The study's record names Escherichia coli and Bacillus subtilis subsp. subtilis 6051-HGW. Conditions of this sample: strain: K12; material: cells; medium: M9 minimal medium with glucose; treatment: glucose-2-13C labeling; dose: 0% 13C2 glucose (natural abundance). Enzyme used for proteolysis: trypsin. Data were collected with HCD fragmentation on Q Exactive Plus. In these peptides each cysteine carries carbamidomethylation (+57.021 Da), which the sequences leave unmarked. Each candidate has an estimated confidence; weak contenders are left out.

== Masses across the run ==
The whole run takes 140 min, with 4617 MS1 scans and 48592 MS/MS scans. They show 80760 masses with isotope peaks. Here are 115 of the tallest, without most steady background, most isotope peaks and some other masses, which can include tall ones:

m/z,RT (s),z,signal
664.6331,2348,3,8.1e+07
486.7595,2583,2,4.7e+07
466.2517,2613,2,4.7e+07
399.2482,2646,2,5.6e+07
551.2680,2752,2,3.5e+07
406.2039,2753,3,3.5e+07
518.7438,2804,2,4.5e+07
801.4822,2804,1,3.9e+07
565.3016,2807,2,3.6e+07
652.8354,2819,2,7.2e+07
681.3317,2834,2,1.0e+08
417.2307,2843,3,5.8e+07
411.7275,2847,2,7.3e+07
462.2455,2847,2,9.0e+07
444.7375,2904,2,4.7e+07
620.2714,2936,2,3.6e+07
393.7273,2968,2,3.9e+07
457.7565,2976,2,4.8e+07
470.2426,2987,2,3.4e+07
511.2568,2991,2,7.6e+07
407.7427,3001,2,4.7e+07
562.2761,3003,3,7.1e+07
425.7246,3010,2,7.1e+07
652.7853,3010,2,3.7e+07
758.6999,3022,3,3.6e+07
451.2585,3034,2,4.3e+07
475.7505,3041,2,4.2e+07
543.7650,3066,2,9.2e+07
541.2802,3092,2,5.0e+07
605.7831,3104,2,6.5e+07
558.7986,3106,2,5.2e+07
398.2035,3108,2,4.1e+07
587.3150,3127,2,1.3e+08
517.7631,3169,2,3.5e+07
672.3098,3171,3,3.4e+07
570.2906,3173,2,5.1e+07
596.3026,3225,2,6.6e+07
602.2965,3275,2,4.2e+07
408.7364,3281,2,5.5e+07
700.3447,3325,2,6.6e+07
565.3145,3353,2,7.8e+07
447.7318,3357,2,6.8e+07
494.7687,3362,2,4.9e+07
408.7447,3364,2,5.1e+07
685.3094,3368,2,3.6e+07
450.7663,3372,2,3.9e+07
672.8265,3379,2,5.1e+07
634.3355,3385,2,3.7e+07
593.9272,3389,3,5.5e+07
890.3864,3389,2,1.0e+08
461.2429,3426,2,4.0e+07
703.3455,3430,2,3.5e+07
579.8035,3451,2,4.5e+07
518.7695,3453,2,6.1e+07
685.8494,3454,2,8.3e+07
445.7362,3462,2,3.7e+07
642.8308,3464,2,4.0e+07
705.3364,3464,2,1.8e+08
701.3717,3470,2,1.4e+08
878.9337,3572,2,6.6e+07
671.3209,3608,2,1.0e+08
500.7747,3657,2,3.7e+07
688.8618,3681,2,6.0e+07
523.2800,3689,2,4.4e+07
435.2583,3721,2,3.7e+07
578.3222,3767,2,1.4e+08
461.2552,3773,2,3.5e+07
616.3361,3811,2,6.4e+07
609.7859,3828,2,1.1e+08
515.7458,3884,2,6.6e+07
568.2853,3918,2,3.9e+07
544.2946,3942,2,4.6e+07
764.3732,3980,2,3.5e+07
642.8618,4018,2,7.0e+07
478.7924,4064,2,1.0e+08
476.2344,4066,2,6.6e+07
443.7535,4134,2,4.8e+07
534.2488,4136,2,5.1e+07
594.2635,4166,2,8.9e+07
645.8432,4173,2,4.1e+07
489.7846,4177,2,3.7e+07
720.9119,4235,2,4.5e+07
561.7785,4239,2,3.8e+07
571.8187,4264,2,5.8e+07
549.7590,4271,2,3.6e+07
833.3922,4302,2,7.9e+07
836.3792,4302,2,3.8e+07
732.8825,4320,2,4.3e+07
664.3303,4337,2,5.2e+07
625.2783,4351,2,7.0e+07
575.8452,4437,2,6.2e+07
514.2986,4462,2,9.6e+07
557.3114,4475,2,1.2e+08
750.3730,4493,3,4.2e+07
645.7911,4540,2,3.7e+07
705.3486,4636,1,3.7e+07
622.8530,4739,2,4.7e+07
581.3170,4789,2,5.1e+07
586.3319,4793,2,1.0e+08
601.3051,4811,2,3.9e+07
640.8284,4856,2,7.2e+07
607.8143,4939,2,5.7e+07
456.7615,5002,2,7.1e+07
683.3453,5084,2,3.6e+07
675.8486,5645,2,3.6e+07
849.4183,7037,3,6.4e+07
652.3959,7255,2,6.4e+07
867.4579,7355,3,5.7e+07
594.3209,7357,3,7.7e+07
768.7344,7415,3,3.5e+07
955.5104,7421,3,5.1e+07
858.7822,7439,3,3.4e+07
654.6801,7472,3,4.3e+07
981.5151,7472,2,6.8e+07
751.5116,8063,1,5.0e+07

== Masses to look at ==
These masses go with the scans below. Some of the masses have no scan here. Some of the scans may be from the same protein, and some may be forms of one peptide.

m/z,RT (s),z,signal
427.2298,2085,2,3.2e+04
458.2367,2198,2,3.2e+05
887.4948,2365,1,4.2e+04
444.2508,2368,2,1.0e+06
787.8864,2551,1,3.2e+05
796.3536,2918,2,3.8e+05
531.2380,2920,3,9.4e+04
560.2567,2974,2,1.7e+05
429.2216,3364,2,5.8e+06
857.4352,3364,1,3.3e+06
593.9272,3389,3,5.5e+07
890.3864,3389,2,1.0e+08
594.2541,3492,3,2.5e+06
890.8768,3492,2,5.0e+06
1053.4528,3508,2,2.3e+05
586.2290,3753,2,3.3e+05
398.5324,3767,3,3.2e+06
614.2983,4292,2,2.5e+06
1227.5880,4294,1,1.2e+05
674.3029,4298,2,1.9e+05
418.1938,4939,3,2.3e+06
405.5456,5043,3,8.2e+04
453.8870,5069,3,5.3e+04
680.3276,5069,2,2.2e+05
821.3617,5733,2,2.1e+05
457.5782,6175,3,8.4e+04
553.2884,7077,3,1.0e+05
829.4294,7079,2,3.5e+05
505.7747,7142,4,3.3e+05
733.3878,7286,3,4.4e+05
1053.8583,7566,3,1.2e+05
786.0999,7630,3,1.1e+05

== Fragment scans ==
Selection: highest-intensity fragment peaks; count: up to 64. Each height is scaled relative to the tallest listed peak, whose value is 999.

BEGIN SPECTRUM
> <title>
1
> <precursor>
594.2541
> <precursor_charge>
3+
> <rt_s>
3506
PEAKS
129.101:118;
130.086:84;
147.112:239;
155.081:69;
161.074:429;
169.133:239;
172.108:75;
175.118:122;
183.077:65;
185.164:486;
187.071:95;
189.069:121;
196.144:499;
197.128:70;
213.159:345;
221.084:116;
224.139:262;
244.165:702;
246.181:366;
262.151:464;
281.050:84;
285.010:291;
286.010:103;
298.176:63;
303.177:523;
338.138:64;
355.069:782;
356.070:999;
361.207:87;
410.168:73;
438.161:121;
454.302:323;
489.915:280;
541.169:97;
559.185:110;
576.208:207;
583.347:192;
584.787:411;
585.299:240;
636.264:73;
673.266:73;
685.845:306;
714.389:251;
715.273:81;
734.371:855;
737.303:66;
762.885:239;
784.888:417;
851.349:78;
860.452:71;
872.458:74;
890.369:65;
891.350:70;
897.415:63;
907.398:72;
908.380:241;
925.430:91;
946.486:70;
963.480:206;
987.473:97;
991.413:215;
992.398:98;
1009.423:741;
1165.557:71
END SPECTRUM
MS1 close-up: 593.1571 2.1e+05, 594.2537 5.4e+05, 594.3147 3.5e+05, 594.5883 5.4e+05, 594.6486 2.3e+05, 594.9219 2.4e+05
Peptide call: GMGESNPVTGNTCDN[+0.9840]VK - 0.99
From: Outer membrane protein A (ompA, P0A911)
Peak identities: 129.10 [y1-H2O], 130.09 [y1-NH3], 147.11 [y1], 161.07 [a2], 189.07 [b2], 246.18 [y2], 298.18 [PVT internal], 361.21 [y3], 559.19 [b6-NH3], 576.21 [b6], 636.26 [y5], 673.27 [b7], 737.30 [y6], 851.35 [y7], 890.37 [y8-H2O], 891.35 [y8-NH3], 908.38 [y8], 991.41 [y9-H2O], 992.40 [y9-NH3], 1009.42 [y9]

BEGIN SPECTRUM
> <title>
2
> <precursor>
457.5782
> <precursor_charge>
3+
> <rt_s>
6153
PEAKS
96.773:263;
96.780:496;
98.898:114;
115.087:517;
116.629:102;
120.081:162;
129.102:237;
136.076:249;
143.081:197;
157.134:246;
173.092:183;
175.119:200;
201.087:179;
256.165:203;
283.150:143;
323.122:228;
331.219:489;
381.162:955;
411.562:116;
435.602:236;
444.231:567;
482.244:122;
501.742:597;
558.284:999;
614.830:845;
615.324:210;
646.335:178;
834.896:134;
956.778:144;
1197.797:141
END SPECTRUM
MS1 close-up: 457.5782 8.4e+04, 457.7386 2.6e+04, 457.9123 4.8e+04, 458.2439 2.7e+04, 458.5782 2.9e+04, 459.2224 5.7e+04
Peptide call: AALIDCLAPDRR - 0.99
From: Outer membrane protein A (ompA, P0A911)
Peak identities: 115.09 [a2], 143.08 [b2], 175.12 [y1], 256.17 [b3], 331.22 [y2], 444.23 [y7^2], 501.74 [y8^2], 558.28 [y9^2], 614.83 [y10^2]

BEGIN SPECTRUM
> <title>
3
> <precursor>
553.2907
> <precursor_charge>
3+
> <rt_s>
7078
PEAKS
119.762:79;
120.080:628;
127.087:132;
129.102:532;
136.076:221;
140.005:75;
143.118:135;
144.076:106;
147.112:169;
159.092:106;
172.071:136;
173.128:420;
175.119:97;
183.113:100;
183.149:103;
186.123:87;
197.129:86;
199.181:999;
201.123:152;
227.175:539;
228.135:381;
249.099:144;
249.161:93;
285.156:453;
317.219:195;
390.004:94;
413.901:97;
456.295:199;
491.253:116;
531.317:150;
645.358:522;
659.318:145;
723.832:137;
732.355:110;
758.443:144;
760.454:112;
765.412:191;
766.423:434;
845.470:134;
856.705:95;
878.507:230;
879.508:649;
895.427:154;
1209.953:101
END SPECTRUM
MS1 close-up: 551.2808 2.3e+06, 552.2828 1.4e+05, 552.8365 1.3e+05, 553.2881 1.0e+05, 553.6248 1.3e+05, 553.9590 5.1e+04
Peptide call: NGLLWDNSLNVDGIK - 0.99
From: D-alanyl-D-alanine carboxypeptidase DacA (dacA, P0AEB4)
Peak identities: 129.10 [y1-H2O], 144.08 [a2], 147.11 [y1], 159.09 [immonium W], 172.07 [b2], 285.16 [b3], 317.22 [y3], 531.32 [y5], 645.36 [y6], 758.44 [y7], 845.47 [y8]

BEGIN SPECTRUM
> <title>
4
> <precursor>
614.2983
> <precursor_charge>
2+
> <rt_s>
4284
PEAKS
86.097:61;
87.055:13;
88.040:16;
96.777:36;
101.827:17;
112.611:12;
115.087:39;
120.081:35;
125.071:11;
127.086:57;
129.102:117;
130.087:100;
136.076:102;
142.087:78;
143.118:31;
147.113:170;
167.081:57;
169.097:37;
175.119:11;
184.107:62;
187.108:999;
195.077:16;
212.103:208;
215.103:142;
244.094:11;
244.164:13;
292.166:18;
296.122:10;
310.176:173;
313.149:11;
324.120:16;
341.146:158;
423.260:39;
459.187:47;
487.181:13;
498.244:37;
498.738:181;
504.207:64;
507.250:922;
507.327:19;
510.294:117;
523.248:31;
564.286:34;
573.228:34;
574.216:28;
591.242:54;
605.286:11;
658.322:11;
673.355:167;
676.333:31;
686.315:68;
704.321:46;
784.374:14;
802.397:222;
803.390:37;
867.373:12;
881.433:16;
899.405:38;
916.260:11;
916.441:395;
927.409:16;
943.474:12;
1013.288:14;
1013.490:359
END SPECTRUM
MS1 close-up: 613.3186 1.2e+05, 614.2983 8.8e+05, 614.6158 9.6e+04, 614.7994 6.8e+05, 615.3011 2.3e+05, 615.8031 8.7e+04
Peptide call: DVPNEYSIYK - 0.99
From: D-alanyl-D-alanine carboxypeptidase DacA (dacA, P0AEB4)
Peak identities: 86.10 [immonium L/I], 87.06 [immonium N], 88.04 [a1], 129.10 [y1-H2O], 130.09 [y1-NH3], 136.08 [immonium Y], 147.11 [y1], 184.11 [PN-CO internal], 187.11 [a2], 212.10 [PN internal], 215.10 [b2], 244.09 [NE internal], 292.17 [y2-H2O], 310.18 [y2], 341.15 [PNE internal], 423.26 [y3], 498.24 [y8-H2O^2], 498.74 [y8-NH3^2], 504.21 [PNEY internal], 507.25 [y8^2], 510.29 [y4], 591.24 [PNEYS internal], 605.29 [precursor-H2O^2], 673.36 [y5], 704.32 [PNEYSI internal], 802.40 [y6], 916.44 [y7], 1013.49 [y8]

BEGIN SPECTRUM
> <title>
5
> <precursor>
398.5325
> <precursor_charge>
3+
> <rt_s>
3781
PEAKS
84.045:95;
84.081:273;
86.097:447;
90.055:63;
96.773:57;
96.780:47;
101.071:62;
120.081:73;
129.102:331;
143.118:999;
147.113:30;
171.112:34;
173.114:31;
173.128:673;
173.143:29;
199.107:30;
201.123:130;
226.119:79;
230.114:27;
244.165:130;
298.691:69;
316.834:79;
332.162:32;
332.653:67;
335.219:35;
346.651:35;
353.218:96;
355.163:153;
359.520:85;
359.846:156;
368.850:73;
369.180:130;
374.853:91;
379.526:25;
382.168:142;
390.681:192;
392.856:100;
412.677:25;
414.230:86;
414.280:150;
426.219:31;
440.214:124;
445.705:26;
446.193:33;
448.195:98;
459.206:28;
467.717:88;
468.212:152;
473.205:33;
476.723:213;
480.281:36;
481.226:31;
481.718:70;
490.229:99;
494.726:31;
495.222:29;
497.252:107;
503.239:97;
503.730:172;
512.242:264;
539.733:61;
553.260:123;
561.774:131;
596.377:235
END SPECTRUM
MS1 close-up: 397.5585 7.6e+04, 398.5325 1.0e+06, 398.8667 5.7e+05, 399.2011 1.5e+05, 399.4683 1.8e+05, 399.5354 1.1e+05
Peptide call: unidentified

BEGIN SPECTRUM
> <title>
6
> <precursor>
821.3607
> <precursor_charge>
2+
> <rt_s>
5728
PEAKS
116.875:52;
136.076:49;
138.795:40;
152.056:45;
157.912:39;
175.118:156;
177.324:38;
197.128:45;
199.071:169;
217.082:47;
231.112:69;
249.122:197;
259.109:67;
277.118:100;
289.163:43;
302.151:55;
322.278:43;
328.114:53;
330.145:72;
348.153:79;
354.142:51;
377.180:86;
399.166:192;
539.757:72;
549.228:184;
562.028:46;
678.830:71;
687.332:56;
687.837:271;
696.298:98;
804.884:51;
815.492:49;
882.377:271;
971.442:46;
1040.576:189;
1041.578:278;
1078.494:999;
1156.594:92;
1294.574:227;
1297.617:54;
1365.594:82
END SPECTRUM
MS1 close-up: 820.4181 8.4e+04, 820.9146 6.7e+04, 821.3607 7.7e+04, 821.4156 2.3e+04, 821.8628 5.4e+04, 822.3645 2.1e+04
Peptide call: EFASEPVWFGDSDR - 0.99
From: D-alanyl-D-alanine carboxypeptidase DacA (dacA, P0AEB4)
Peak identities: 175.12 [y1], 197.13 [PV internal], 199.07 [SE-H2O internal], 217.08 [SE internal], 249.12 [a2], 259.11 [b2-H2O], 277.12 [b2], 330.15 [b3-H2O], 348.15 [b3], 377.18 [y3], 539.76 [y9^2], 549.23 [y5], 696.30 [y6], 882.38 [y7], 1078.49 [y9], 1294.57 [y11], 1365.59 [y12]

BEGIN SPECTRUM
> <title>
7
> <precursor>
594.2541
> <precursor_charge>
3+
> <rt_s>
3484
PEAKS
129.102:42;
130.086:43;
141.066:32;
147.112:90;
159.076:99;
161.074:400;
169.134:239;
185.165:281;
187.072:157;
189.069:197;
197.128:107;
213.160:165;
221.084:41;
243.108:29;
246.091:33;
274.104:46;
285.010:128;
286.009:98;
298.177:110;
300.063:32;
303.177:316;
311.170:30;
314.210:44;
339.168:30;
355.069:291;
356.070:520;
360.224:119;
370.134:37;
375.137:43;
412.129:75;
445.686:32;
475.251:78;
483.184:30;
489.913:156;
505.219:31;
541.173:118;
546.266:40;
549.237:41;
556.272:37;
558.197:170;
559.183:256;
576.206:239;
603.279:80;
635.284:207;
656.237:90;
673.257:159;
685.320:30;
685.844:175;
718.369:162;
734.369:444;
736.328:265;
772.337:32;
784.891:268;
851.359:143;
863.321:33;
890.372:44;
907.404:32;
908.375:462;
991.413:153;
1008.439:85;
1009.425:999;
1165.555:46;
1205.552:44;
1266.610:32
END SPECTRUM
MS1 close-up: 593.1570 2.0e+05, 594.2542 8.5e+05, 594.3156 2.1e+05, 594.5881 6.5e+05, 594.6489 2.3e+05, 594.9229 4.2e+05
Same precursor as scan 1 and at about the same time. A modification may sit on another residue here, which would move the fragments between the two sites. The peaks in common include that scan's b2, b6, b7, y1, y7, y8 and y9.
Peptide call: GMGESNPVTGN[+0.9840]TCDNVK - 0.99
From: Outer membrane protein A (ompA, P0A911)
Peak identities: 129.10 [y1-H2O], 130.09 [y1-NH3], 141.07 [TG-H2O internal], 147.11 [y1], 159.08 [TG internal], 161.07 [a2], 169.13 [PV-CO internal], 187.07 [GE internal], 189.07 [b2], 197.13 [PV internal], 246.09 [b3], 274.10 [GES internal], 298.18 [PVT internal], 311.17 [NPV internal], 360.22 [y3], 375.14 [b4], 445.69 [y8-H2O^2], 475.25 [y4], 505.22 [y9^2], 558.20 [b6-H2O], 559.18 [b6-NH3], 576.21 [b6], 603.28 [y11^2], 635.28 [y5], 656.24 [b7-NH3], 673.26 [b7], 736.33 [y6], 772.34 [b8], 851.36 [y7], 890.37 [y8-H2O], 908.38 [y8], 991.41 [y9-H2O], 1009.43 [y9], 1205.55 [y11]

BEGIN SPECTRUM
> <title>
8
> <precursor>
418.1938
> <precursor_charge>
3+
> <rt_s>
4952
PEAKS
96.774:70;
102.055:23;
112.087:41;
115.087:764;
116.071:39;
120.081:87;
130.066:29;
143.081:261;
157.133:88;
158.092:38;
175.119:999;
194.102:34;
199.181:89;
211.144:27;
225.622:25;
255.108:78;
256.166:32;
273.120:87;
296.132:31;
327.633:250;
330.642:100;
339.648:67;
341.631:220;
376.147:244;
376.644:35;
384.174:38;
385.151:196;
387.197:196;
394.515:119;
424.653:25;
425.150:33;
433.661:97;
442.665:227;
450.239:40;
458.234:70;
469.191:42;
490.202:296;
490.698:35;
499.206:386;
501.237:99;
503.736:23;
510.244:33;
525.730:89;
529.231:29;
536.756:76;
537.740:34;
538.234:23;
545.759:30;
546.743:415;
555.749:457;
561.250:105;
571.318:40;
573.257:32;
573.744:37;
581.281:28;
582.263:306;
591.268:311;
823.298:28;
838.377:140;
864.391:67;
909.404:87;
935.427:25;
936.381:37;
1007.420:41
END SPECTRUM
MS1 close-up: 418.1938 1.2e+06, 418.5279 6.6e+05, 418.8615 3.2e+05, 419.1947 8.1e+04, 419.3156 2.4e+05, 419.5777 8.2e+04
Against scan 2, the neutral mass is about 118.15 Da lighter. The peaks in common include that scan's b2, b3 and y1. Moved by the same mass, divided by the ion's charge: that scan's y8^2 to 442.67 (y7^2 here), y9^2 to 499.21 (y8^2 here), y10^2 to 555.75 (y9^2 here).
Peptide call: AALIDCLAPDR and a calcium ion in place of two protons (+37.947 Da), position not fixed by the fragments - 0.90
From: Outer membrane protein A (ompA, P0A911)
Peak identities: 112.09 [immonium R-NH3], 115.09 [a2], 143.08 [b2], 158.09 [y1-NH3], 175.12 [y1], 194.10 [y3^2], 256.17 [b3], 273.12 [y2-NH3], 387.20 [y3], 394.52 [y10^3], 433.66 [y7-H2O^2], 442.67 [y7^2], 458.23 [y4], 490.20 [y8-H2O^2], 490.70 [y8-NH3^2], 499.21 [y8^2], 546.74 [y9-H2O^2], 555.75 [y9^2], 571.32 [y5], 582.26 [y10-H2O^2], 591.27 [y10^2]

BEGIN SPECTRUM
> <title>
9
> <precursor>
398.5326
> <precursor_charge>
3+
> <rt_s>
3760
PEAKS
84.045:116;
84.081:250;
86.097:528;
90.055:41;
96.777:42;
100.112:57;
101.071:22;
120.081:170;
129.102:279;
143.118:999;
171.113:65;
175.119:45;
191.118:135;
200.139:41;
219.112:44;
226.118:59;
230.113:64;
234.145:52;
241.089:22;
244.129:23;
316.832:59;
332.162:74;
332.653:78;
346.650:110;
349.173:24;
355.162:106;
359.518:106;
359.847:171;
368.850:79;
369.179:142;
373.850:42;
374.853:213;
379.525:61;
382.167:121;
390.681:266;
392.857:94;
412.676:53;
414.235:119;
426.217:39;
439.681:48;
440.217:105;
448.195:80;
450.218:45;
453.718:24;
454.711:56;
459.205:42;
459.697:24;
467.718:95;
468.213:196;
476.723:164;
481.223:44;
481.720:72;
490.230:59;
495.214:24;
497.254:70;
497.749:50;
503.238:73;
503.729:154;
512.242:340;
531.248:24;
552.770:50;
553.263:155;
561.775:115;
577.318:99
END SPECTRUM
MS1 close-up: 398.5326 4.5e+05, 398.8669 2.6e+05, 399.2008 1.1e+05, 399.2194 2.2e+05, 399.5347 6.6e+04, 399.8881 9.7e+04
Peptide call: unassigned

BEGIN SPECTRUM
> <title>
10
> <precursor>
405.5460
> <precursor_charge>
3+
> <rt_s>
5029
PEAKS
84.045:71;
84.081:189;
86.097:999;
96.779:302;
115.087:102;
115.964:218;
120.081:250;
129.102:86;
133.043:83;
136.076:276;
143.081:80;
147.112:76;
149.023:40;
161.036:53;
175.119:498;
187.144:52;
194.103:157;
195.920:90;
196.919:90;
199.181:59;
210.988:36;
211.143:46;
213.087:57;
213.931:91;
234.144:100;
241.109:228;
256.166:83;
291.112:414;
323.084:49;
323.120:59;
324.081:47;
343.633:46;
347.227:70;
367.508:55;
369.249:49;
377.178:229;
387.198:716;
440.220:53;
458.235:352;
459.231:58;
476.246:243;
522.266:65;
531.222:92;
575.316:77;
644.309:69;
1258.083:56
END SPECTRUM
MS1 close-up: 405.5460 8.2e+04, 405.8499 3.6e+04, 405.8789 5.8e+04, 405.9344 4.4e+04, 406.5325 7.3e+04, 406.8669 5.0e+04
Against scan 8, the neutral mass is about 37.94 Da lighter. Shared peaks include that scan's b2, b3, y1, y3, y3^2 and y4.
Peptide call: AALIDCLAPDR - 0.99
From: Outer membrane protein A (ompA, P0A911)
Peak identities: 86.10 [immonium L/I], 115.09 [a2], 133.04 [immonium C(cam)], 143.08 [b2], 175.12 [y1], 194.10 [y3^2], 213.09 [PD internal], 256.17 [b3], 369.25 [b4], 387.20 [y3], 440.22 [y4-H2O], 458.24 [y4], 644.31 [b6]

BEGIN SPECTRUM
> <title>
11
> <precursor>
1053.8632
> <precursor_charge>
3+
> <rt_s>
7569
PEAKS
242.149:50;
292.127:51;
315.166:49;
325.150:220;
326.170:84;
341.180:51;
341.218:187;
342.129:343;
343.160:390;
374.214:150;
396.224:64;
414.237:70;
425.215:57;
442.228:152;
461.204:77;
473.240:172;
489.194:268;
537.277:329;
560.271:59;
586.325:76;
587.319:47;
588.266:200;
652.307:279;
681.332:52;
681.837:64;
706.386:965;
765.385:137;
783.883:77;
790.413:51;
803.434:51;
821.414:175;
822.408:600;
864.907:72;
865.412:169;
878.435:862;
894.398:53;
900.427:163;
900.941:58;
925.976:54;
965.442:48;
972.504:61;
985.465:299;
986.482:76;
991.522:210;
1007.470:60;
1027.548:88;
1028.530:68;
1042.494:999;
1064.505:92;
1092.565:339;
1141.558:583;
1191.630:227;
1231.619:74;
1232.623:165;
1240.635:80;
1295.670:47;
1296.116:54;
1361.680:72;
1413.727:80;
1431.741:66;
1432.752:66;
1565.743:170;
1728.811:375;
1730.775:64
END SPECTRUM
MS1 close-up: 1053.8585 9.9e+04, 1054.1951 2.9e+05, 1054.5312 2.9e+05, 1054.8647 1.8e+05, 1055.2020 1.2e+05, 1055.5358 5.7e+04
Peptide call: EVNVPVEFIGFSIPDEFVVGYGIDYAQR - 0.99
From: Hypoxanthine phosphoribosyltransferase (hpt, P0A9M2)
Peak identities: 292.13 [GFS internal], 315.17 [a3], 325.15 [b3-H2O], 326.17 [PVE internal], 342.13 [PDE internal], 343.16 [b3], 374.21 [y3], 442.23 [b4], 473.24 [PVEF internal], 489.19 [PDEF internal], 537.28 [y4], 586.33 [PVEFI internal], 588.27 [PDEFV internal], 652.31 [y5], 765.39 [y6], 822.41 [y7], 864.91 [y15^2], 985.47 [y8], 1027.55 [b9], 1042.49 [y9], 1141.56 [y10], 1231.62 [b11], 1240.64 [y11], 1413.73 [b13-H2O], 1431.74 [b13], 1432.75 [b13+i], 1728.81 [y15]

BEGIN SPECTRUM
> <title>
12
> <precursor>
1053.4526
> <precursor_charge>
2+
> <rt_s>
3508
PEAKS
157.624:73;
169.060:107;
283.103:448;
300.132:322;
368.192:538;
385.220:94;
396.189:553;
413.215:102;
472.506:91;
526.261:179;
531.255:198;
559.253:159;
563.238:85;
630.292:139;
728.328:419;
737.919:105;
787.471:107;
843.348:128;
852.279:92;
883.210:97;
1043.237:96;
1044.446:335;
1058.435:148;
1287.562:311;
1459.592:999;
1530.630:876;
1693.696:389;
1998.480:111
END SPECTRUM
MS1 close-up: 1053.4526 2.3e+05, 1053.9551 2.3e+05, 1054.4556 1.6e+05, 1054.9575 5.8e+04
Peptide call: not identified

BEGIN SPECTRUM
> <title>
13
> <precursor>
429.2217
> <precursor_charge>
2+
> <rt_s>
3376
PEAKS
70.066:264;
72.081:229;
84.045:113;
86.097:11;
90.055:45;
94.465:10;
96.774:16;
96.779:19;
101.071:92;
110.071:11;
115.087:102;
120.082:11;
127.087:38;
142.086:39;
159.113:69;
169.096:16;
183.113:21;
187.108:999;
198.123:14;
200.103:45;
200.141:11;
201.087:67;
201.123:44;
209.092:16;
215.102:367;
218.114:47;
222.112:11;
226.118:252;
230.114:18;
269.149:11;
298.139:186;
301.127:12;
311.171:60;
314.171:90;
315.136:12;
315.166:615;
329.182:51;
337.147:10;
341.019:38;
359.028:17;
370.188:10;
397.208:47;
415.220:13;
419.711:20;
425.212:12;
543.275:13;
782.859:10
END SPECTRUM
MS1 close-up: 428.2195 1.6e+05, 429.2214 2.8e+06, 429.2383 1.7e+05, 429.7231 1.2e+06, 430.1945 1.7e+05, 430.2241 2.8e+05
Peptide call: DVVTQPQA - 0.99
From: Outer membrane protein A (ompA, P0A911)
Peak identities: 70.07 [immonium P], 72.08 [immonium V], 84.05 [immonium Q-NH3], 90.06 [y1], 101.07 [immonium Q], 183.11 [VT-H2O internal], 187.11 [a2], 198.12 [QP-CO internal], 200.10 [y2-H2O], 201.09 [y2-NH3], 201.12 [VT internal], 215.10 [b2], 218.11 [y2], 226.12 [QP internal], 230.11 [TQ internal], 298.14 [y3-NH3], 311.17 [VTQ-H2O internal], 314.17 [b3], 315.17 [y3], 329.18 [VTQ internal], 397.21 [b4-H2O], 415.22 [b4], 425.21 [y4-H2O], 543.28 [b5]

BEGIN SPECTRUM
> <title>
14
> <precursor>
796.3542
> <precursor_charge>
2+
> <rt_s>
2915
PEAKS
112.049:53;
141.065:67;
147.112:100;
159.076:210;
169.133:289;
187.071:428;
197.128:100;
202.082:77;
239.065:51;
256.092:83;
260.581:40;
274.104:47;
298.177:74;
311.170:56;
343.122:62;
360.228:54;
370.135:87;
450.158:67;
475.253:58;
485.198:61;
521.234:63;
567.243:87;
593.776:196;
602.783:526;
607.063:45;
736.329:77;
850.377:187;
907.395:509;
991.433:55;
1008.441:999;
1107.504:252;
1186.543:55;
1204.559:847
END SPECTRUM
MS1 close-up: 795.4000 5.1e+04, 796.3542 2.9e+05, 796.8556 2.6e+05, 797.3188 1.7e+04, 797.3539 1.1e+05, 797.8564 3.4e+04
Compared with scan 7, the neutral mass is about 189.05 Da lighter. Recurring here: that scan's y1, y3, y4 and y6.
Peptide call: GESNPVTGNTCDNVK - 0.99
From: Outer membrane protein A (ompA, P0A911)
Peak identities: 147.11 [y1], 159.08 [a2], 169.13 [PV-CO internal], 187.07 [b2], 197.13 [PV internal], 202.08 [SN internal], 256.09 [b3-H2O], 274.10 [b3], 298.18 [PVT internal], 311.17 [NPV internal], 360.23 [y3], 370.14 [b4-H2O], 475.25 [y4], 485.20 [b5], 567.24 [b6-NH3], 593.78 [y11-H2O^2], 602.78 [y11^2], 736.33 [y6], 850.38 [y7], 907.40 [y8], 1008.44 [y9], 1107.50 [y10], 1186.54 [y11-H2O], 1204.56 [y11]

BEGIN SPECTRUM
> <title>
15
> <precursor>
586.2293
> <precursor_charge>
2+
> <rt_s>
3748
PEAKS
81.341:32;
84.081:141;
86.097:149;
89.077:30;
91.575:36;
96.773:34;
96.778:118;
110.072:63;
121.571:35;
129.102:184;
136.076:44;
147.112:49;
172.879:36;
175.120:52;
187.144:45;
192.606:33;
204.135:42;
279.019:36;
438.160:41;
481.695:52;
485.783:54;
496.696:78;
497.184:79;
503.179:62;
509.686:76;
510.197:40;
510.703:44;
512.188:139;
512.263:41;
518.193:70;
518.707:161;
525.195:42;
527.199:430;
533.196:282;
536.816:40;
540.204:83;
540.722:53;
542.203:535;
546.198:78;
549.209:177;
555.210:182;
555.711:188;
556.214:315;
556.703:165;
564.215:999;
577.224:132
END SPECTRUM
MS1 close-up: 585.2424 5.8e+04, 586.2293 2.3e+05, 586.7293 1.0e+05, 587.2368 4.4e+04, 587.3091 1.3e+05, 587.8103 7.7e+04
Peptide call: no peptide assigned

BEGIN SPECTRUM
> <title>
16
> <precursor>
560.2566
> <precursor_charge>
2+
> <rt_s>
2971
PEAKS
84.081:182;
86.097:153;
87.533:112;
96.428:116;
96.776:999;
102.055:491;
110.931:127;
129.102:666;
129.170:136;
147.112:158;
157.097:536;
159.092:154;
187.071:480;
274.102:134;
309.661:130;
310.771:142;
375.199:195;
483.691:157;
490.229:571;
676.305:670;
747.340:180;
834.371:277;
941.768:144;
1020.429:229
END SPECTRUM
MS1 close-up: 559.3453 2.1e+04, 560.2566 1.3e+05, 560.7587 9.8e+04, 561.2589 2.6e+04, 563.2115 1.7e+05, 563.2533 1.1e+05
Peptide call: VGESAWDNNK - 0.99
From: Penicillin-binding protein 1A (mrcA, P02918)
Peak identities: 84.08 [immonium K-NH3], 102.06 [immonium E], 129.10 [a2], 147.11 [y1], 157.10 [b2], 159.09 [immonium W], 187.07 [GE internal], 274.10 [GES internal], 375.20 [y3], 490.23 [y4], 676.31 [y5], 747.34 [y6], 834.37 [y7], 1020.43 [y9]

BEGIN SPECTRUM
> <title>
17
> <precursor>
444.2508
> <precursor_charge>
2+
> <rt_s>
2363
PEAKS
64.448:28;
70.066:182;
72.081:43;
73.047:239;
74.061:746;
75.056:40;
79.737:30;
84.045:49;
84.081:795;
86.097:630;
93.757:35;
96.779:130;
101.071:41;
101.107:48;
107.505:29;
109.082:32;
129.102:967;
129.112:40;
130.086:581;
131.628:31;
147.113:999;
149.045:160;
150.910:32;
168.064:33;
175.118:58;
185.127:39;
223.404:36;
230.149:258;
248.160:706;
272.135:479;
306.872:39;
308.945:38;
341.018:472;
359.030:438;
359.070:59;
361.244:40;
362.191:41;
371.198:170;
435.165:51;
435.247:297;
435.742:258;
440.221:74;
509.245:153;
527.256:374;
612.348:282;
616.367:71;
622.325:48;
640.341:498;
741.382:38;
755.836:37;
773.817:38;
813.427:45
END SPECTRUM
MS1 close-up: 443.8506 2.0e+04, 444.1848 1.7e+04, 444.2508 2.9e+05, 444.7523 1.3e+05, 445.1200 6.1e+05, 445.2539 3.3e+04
Peptide call: RDPASLTK - 0.99
From: D-alanyl-D-alanine carboxypeptidase DacA (dacA, P0AEB4)
Peak identities: 70.07 [immonium P], 74.06 [immonium T], 84.08 [immonium K-NH3], 86.10 [immonium L/I], 101.11 [immonium K], 129.10 [y1-H2O], 129.11 [a1], 130.09 [y1-NH3], 147.11 [y1], 230.15 [y2-H2O], 248.16 [y2], 272.14 [b2], 361.24 [y3], 362.19 [b7-H2O^2], 371.20 [b7^2], 435.25 [precursor-H2O^2], 435.74 [precursor-NH3^2], 440.22 [b4], 509.25 [b5-H2O], 527.26 [b5], 612.35 [a6], 616.37 [y6], 622.33 [b6-H2O], 640.34 [b6], 741.38 [b7]

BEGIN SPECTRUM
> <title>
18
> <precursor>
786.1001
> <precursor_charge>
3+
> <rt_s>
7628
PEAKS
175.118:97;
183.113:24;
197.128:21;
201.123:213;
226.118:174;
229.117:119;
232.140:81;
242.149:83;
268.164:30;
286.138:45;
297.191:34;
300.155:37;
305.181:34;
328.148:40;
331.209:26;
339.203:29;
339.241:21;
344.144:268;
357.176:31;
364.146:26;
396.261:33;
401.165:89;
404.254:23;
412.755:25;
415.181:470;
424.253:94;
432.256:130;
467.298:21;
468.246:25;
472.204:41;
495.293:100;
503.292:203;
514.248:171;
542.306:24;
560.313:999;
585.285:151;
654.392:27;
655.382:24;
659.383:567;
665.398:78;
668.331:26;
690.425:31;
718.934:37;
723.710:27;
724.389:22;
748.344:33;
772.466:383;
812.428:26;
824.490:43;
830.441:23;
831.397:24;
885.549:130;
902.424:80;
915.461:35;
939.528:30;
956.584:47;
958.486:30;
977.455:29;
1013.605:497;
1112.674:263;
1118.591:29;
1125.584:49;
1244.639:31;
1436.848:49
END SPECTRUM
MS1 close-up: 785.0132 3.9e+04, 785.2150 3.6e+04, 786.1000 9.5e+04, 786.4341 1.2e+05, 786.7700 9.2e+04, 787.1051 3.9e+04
Peptide call: DIDAVAYTAGPGLVGALLVGATVGR - 0.99
From: tRNA N6-adenosine threonylcarbamoyltransferase (tsaD, Q8XBK3)
Peak identities: 175.12 [y1], 201.12 [a2], 226.12 [AGP internal], 229.12 [b2], 232.14 [y2], 242.15 [AVA internal], 268.16 [PGL internal], 286.14 [DAV internal], 300.16 [IDA internal], 331.21 [y3], 344.14 [b3], 357.18 [DAVA internal], 415.18 [b4], 424.25 [PGLVG internal], 432.26 [y4], 495.29 [PGLVGA internal], 503.29 [y5], 514.25 [b5], 542.31 [y6-H2O], 560.31 [y6], 585.29 [b6], 659.38 [y7], 690.43 [y15^2], 718.93 [y16^2], 748.34 [b7], 772.47 [y8], 885.55 [y9], 902.42 [b9-H2O], 956.58 [y10], 977.46 [b10], 1013.61 [y11], 1112.67 [y12], 1436.85 [y16]

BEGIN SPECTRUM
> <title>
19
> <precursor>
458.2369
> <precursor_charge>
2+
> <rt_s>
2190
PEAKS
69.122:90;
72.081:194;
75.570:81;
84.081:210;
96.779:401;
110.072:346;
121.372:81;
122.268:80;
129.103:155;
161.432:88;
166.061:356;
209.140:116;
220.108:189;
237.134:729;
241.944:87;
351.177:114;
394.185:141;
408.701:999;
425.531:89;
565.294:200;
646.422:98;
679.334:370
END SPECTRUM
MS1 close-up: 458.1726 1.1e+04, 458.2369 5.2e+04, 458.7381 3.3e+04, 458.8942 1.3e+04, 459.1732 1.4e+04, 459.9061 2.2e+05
Peptide call: HVEQQFK - 0.55
From: Uncharacterized protein YrhK (yrhK, O05401, Bacillus subtilis), if the peptide is right
Peak identities: 72.08 [immonium V], 84.08 [immonium K-NH3], 110.07 [immonium H], 129.10 [y1-H2O], 209.14 [a2], 237.13 [b2], 679.33 [y5]

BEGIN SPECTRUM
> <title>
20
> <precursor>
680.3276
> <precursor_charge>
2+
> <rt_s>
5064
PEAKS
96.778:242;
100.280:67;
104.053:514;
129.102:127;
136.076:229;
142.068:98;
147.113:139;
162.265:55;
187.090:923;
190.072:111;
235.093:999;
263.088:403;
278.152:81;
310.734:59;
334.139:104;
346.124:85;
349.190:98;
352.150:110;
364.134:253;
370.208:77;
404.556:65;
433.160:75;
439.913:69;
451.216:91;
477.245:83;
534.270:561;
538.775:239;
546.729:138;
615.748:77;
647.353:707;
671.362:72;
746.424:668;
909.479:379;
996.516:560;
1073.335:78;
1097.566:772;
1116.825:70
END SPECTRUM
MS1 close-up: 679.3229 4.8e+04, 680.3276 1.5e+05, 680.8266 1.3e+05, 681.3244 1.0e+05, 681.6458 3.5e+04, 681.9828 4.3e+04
Peptide call: MMTSYVIGQAMK - 0.99
From: D-alanyl-D-alanine carboxypeptidase DacA (dacA, P0AEB4)
Peak identities: 104.05 [immonium M], 129.10 [y1-H2O], 136.08 [immonium Y], 147.11 [y1], 235.09 [a2], 263.09 [b2], 278.15 [y2], 334.14 [TSY-H2O internal], 346.12 [b3-H2O], 349.19 [y3], 352.15 [TSY internal], 364.13 [b3], 370.21 [IGQA internal], 433.16 [b4-H2O], 451.22 [TSYV internal], 477.25 [y4], 534.27 [y5], 647.35 [y6], 746.42 [y7], 909.48 [y8], 996.52 [y9], 1097.57 [y10]

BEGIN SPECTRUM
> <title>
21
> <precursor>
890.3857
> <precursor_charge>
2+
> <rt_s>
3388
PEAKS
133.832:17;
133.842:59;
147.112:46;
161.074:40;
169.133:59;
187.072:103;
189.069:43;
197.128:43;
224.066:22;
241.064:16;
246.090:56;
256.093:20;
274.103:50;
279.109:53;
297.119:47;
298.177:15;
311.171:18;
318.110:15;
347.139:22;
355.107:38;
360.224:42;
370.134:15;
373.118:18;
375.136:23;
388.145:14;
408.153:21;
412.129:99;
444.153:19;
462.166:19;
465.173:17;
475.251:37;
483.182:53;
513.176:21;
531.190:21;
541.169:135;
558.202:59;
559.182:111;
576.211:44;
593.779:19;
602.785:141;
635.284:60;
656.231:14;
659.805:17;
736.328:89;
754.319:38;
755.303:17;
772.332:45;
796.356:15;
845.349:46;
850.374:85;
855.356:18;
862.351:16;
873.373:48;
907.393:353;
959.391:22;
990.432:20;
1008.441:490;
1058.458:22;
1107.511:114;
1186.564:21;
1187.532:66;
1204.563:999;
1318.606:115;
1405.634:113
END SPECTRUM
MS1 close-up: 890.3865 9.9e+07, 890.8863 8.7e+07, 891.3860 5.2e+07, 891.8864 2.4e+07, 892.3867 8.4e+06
Relative to scan 1, the neutral mass is about 0.98 Da lighter. Shared peaks include scan 1's b2, b6 and y1. Moved by the same mass: scan 1's y3 to 360.22, y5 to 635.28, y6 to 736.33, y7 to 850.37, y8 to 907.39.
Peptide call: GMGESNPVTGNTCDNVK - 0.99
From: Outer membrane protein A (ompA, P0A911)
Peak identities: 147.11 [y1], 161.07 [a2], 169.13 [PV-CO internal], 187.07 [GE internal], 189.07 [b2], 197.13 [PV internal], 246.09 [b3], 256.09 [GES-H2O internal], 274.10 [GES internal], 298.18 [PVT internal], 311.17 [NPV internal], 318.11 [MGE internal], 347.14 [a4], 360.22 [y3], 375.14 [b4], 388.15 [GESN internal], 444.15 [b5-H2O], 462.17 [b5], 475.25 [y4], 558.20 [b6-H2O], 559.18 [b6-NH3], 576.21 [b6], 593.78 [y11-H2O^2], 602.79 [y11^2], 635.28 [y5], 656.23 [b7-NH3], 659.81 [y12^2], 736.33 [y6], 754.32 [b8-H2O], 755.30 [b8-NH3], 772.33 [b8], 796.36 [y15^2], 850.37 [y7], 873.37 [b9], 907.39 [y8], 990.43 [y9-H2O], 1008.44 [y9], 1107.51 [y10], 1186.56 [y11-H2O], 1187.53 [y11-NH3], 1204.56 [y11], 1318.61 [y12], 1405.63 [y13]

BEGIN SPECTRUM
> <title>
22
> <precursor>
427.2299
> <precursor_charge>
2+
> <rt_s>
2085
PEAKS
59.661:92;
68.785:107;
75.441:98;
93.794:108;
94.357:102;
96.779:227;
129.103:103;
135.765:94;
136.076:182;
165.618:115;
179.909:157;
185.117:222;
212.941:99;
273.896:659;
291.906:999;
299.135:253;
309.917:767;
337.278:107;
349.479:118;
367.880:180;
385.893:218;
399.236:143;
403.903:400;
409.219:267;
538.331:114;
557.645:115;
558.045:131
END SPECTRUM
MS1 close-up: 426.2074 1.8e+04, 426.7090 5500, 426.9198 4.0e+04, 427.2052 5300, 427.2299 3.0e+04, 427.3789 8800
Peptide call: KFTQSSR - 0.45
From: Uncharacterized protein (J5227_22895, A0A8I1WKD6, Bacillus subtilis), if the peptide is right
Peak identities: no assignments

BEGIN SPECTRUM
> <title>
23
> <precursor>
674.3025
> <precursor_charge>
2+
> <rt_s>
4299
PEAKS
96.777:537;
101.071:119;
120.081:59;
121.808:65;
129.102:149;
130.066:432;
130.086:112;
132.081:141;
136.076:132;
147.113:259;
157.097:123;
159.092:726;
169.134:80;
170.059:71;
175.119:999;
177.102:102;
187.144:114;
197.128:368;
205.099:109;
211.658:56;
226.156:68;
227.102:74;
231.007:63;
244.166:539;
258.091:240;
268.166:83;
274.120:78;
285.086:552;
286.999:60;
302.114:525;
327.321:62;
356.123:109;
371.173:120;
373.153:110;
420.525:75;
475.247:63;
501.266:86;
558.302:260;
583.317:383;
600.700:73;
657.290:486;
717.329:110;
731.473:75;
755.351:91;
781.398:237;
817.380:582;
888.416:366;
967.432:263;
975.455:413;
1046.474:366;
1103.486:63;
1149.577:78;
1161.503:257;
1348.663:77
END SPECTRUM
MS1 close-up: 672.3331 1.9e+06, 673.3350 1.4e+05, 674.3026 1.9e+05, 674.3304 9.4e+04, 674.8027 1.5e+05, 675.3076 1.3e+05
Peptide call: WDASAGSDWQPK - 0.99
From: Penicillin-binding protein 1A (mrcA, P02918)
Peak identities: 101.07 [immonium Q], 129.10 [y1-H2O], 130.09 [y1-NH3], 147.11 [y1], 159.09 [immonium W], 226.16 [y2-H2O], 244.17 [y2], 274.12 [a2], 302.11 [b2], 373.15 [b3], 558.30 [y4], 817.38 [y7], 888.42 [y8], 975.46 [y9], 1046.47 [y10], 1161.50 [y11]

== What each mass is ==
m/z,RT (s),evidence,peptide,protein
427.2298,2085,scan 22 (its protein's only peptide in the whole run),KFTQSSR (only a guess),"Uncharacterized protein (A0A8I1WKD6), if the peptide is right (rests on one peptide)"
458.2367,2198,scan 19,HVEQQFK (uncertain),"yrhK, if the peptide is right"
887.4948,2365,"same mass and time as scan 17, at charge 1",RDPASLTK,dacA
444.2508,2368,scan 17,RDPASLTK,dacA
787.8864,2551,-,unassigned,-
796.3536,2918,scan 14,GESNPVTGNTCDNVK,ompA
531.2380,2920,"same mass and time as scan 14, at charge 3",GESNPVTGNTCDNVK,ompA
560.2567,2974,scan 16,VGESAWDNNK,mrcA
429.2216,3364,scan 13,DVVTQPQA,ompA
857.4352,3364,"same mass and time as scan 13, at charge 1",DVVTQPQA,ompA
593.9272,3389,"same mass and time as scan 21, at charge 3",GMGESNPVTGNTCDNVK,ompA
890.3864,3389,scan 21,GMGESNPVTGNTCDNVK,ompA
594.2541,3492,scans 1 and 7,GMGESNPVTGN[+0.9840]TCDNVK,ompA
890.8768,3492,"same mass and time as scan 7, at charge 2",GMGESNPVTGN[+0.9840]TCDNVK,ompA
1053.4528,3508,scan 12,unassigned,-
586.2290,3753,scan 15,unassigned,-
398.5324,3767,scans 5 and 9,unassigned,-
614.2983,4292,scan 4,DVPNEYSIYK,dacA
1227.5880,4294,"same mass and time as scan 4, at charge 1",DVPNEYSIYK,dacA
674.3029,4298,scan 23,WDASAGSDWQPK,mrcA
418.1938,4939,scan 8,"AALIDCLAPDR plus a calcium ion in place of two protons (+37.947 Da), site not determined",ompA
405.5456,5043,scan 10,AALIDCLAPDR,ompA
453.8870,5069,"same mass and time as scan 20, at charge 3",MMTSYVIGQAMK,dacA
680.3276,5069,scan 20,MMTSYVIGQAMK,dacA
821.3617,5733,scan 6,EFASEPVWFGDSDR,dacA
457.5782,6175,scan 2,AALIDCLAPDRR,ompA
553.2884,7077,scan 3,NGLLWDNSLNVDGIK,dacA
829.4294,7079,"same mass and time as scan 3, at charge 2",NGLLWDNSLNVDGIK,dacA
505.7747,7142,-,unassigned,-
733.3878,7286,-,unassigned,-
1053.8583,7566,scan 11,EVNVPVEFIGFSIPDEFVVGYGIDYAQR,hpt
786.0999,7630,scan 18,DIDAVAYTAGPGLVGALLVGATVGR,tsaD

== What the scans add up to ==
- Scans 1, 2, 7, 8, 10, 13, 14 and 21: 5 peptides of Outer membrane protein A (ompA, P0A911). These scans cover residues 299-315, 318-329 and 339-346 of its 346 residues.
- Scans 3, 4, 6, 17 and 20: 5 peptides of D-alanyl-D-alanine carboxypeptidase DacA (dacA, P0AEB4). These scans cover residues 69-88, 204-213, 228-242 and 303-316 of its 403 residues.
- Scans 16 and 23: 2 peptides of Penicillin-binding protein 1A (mrcA, P02918). These scans cover residues 326-335 and 494-505 of its 850 residues.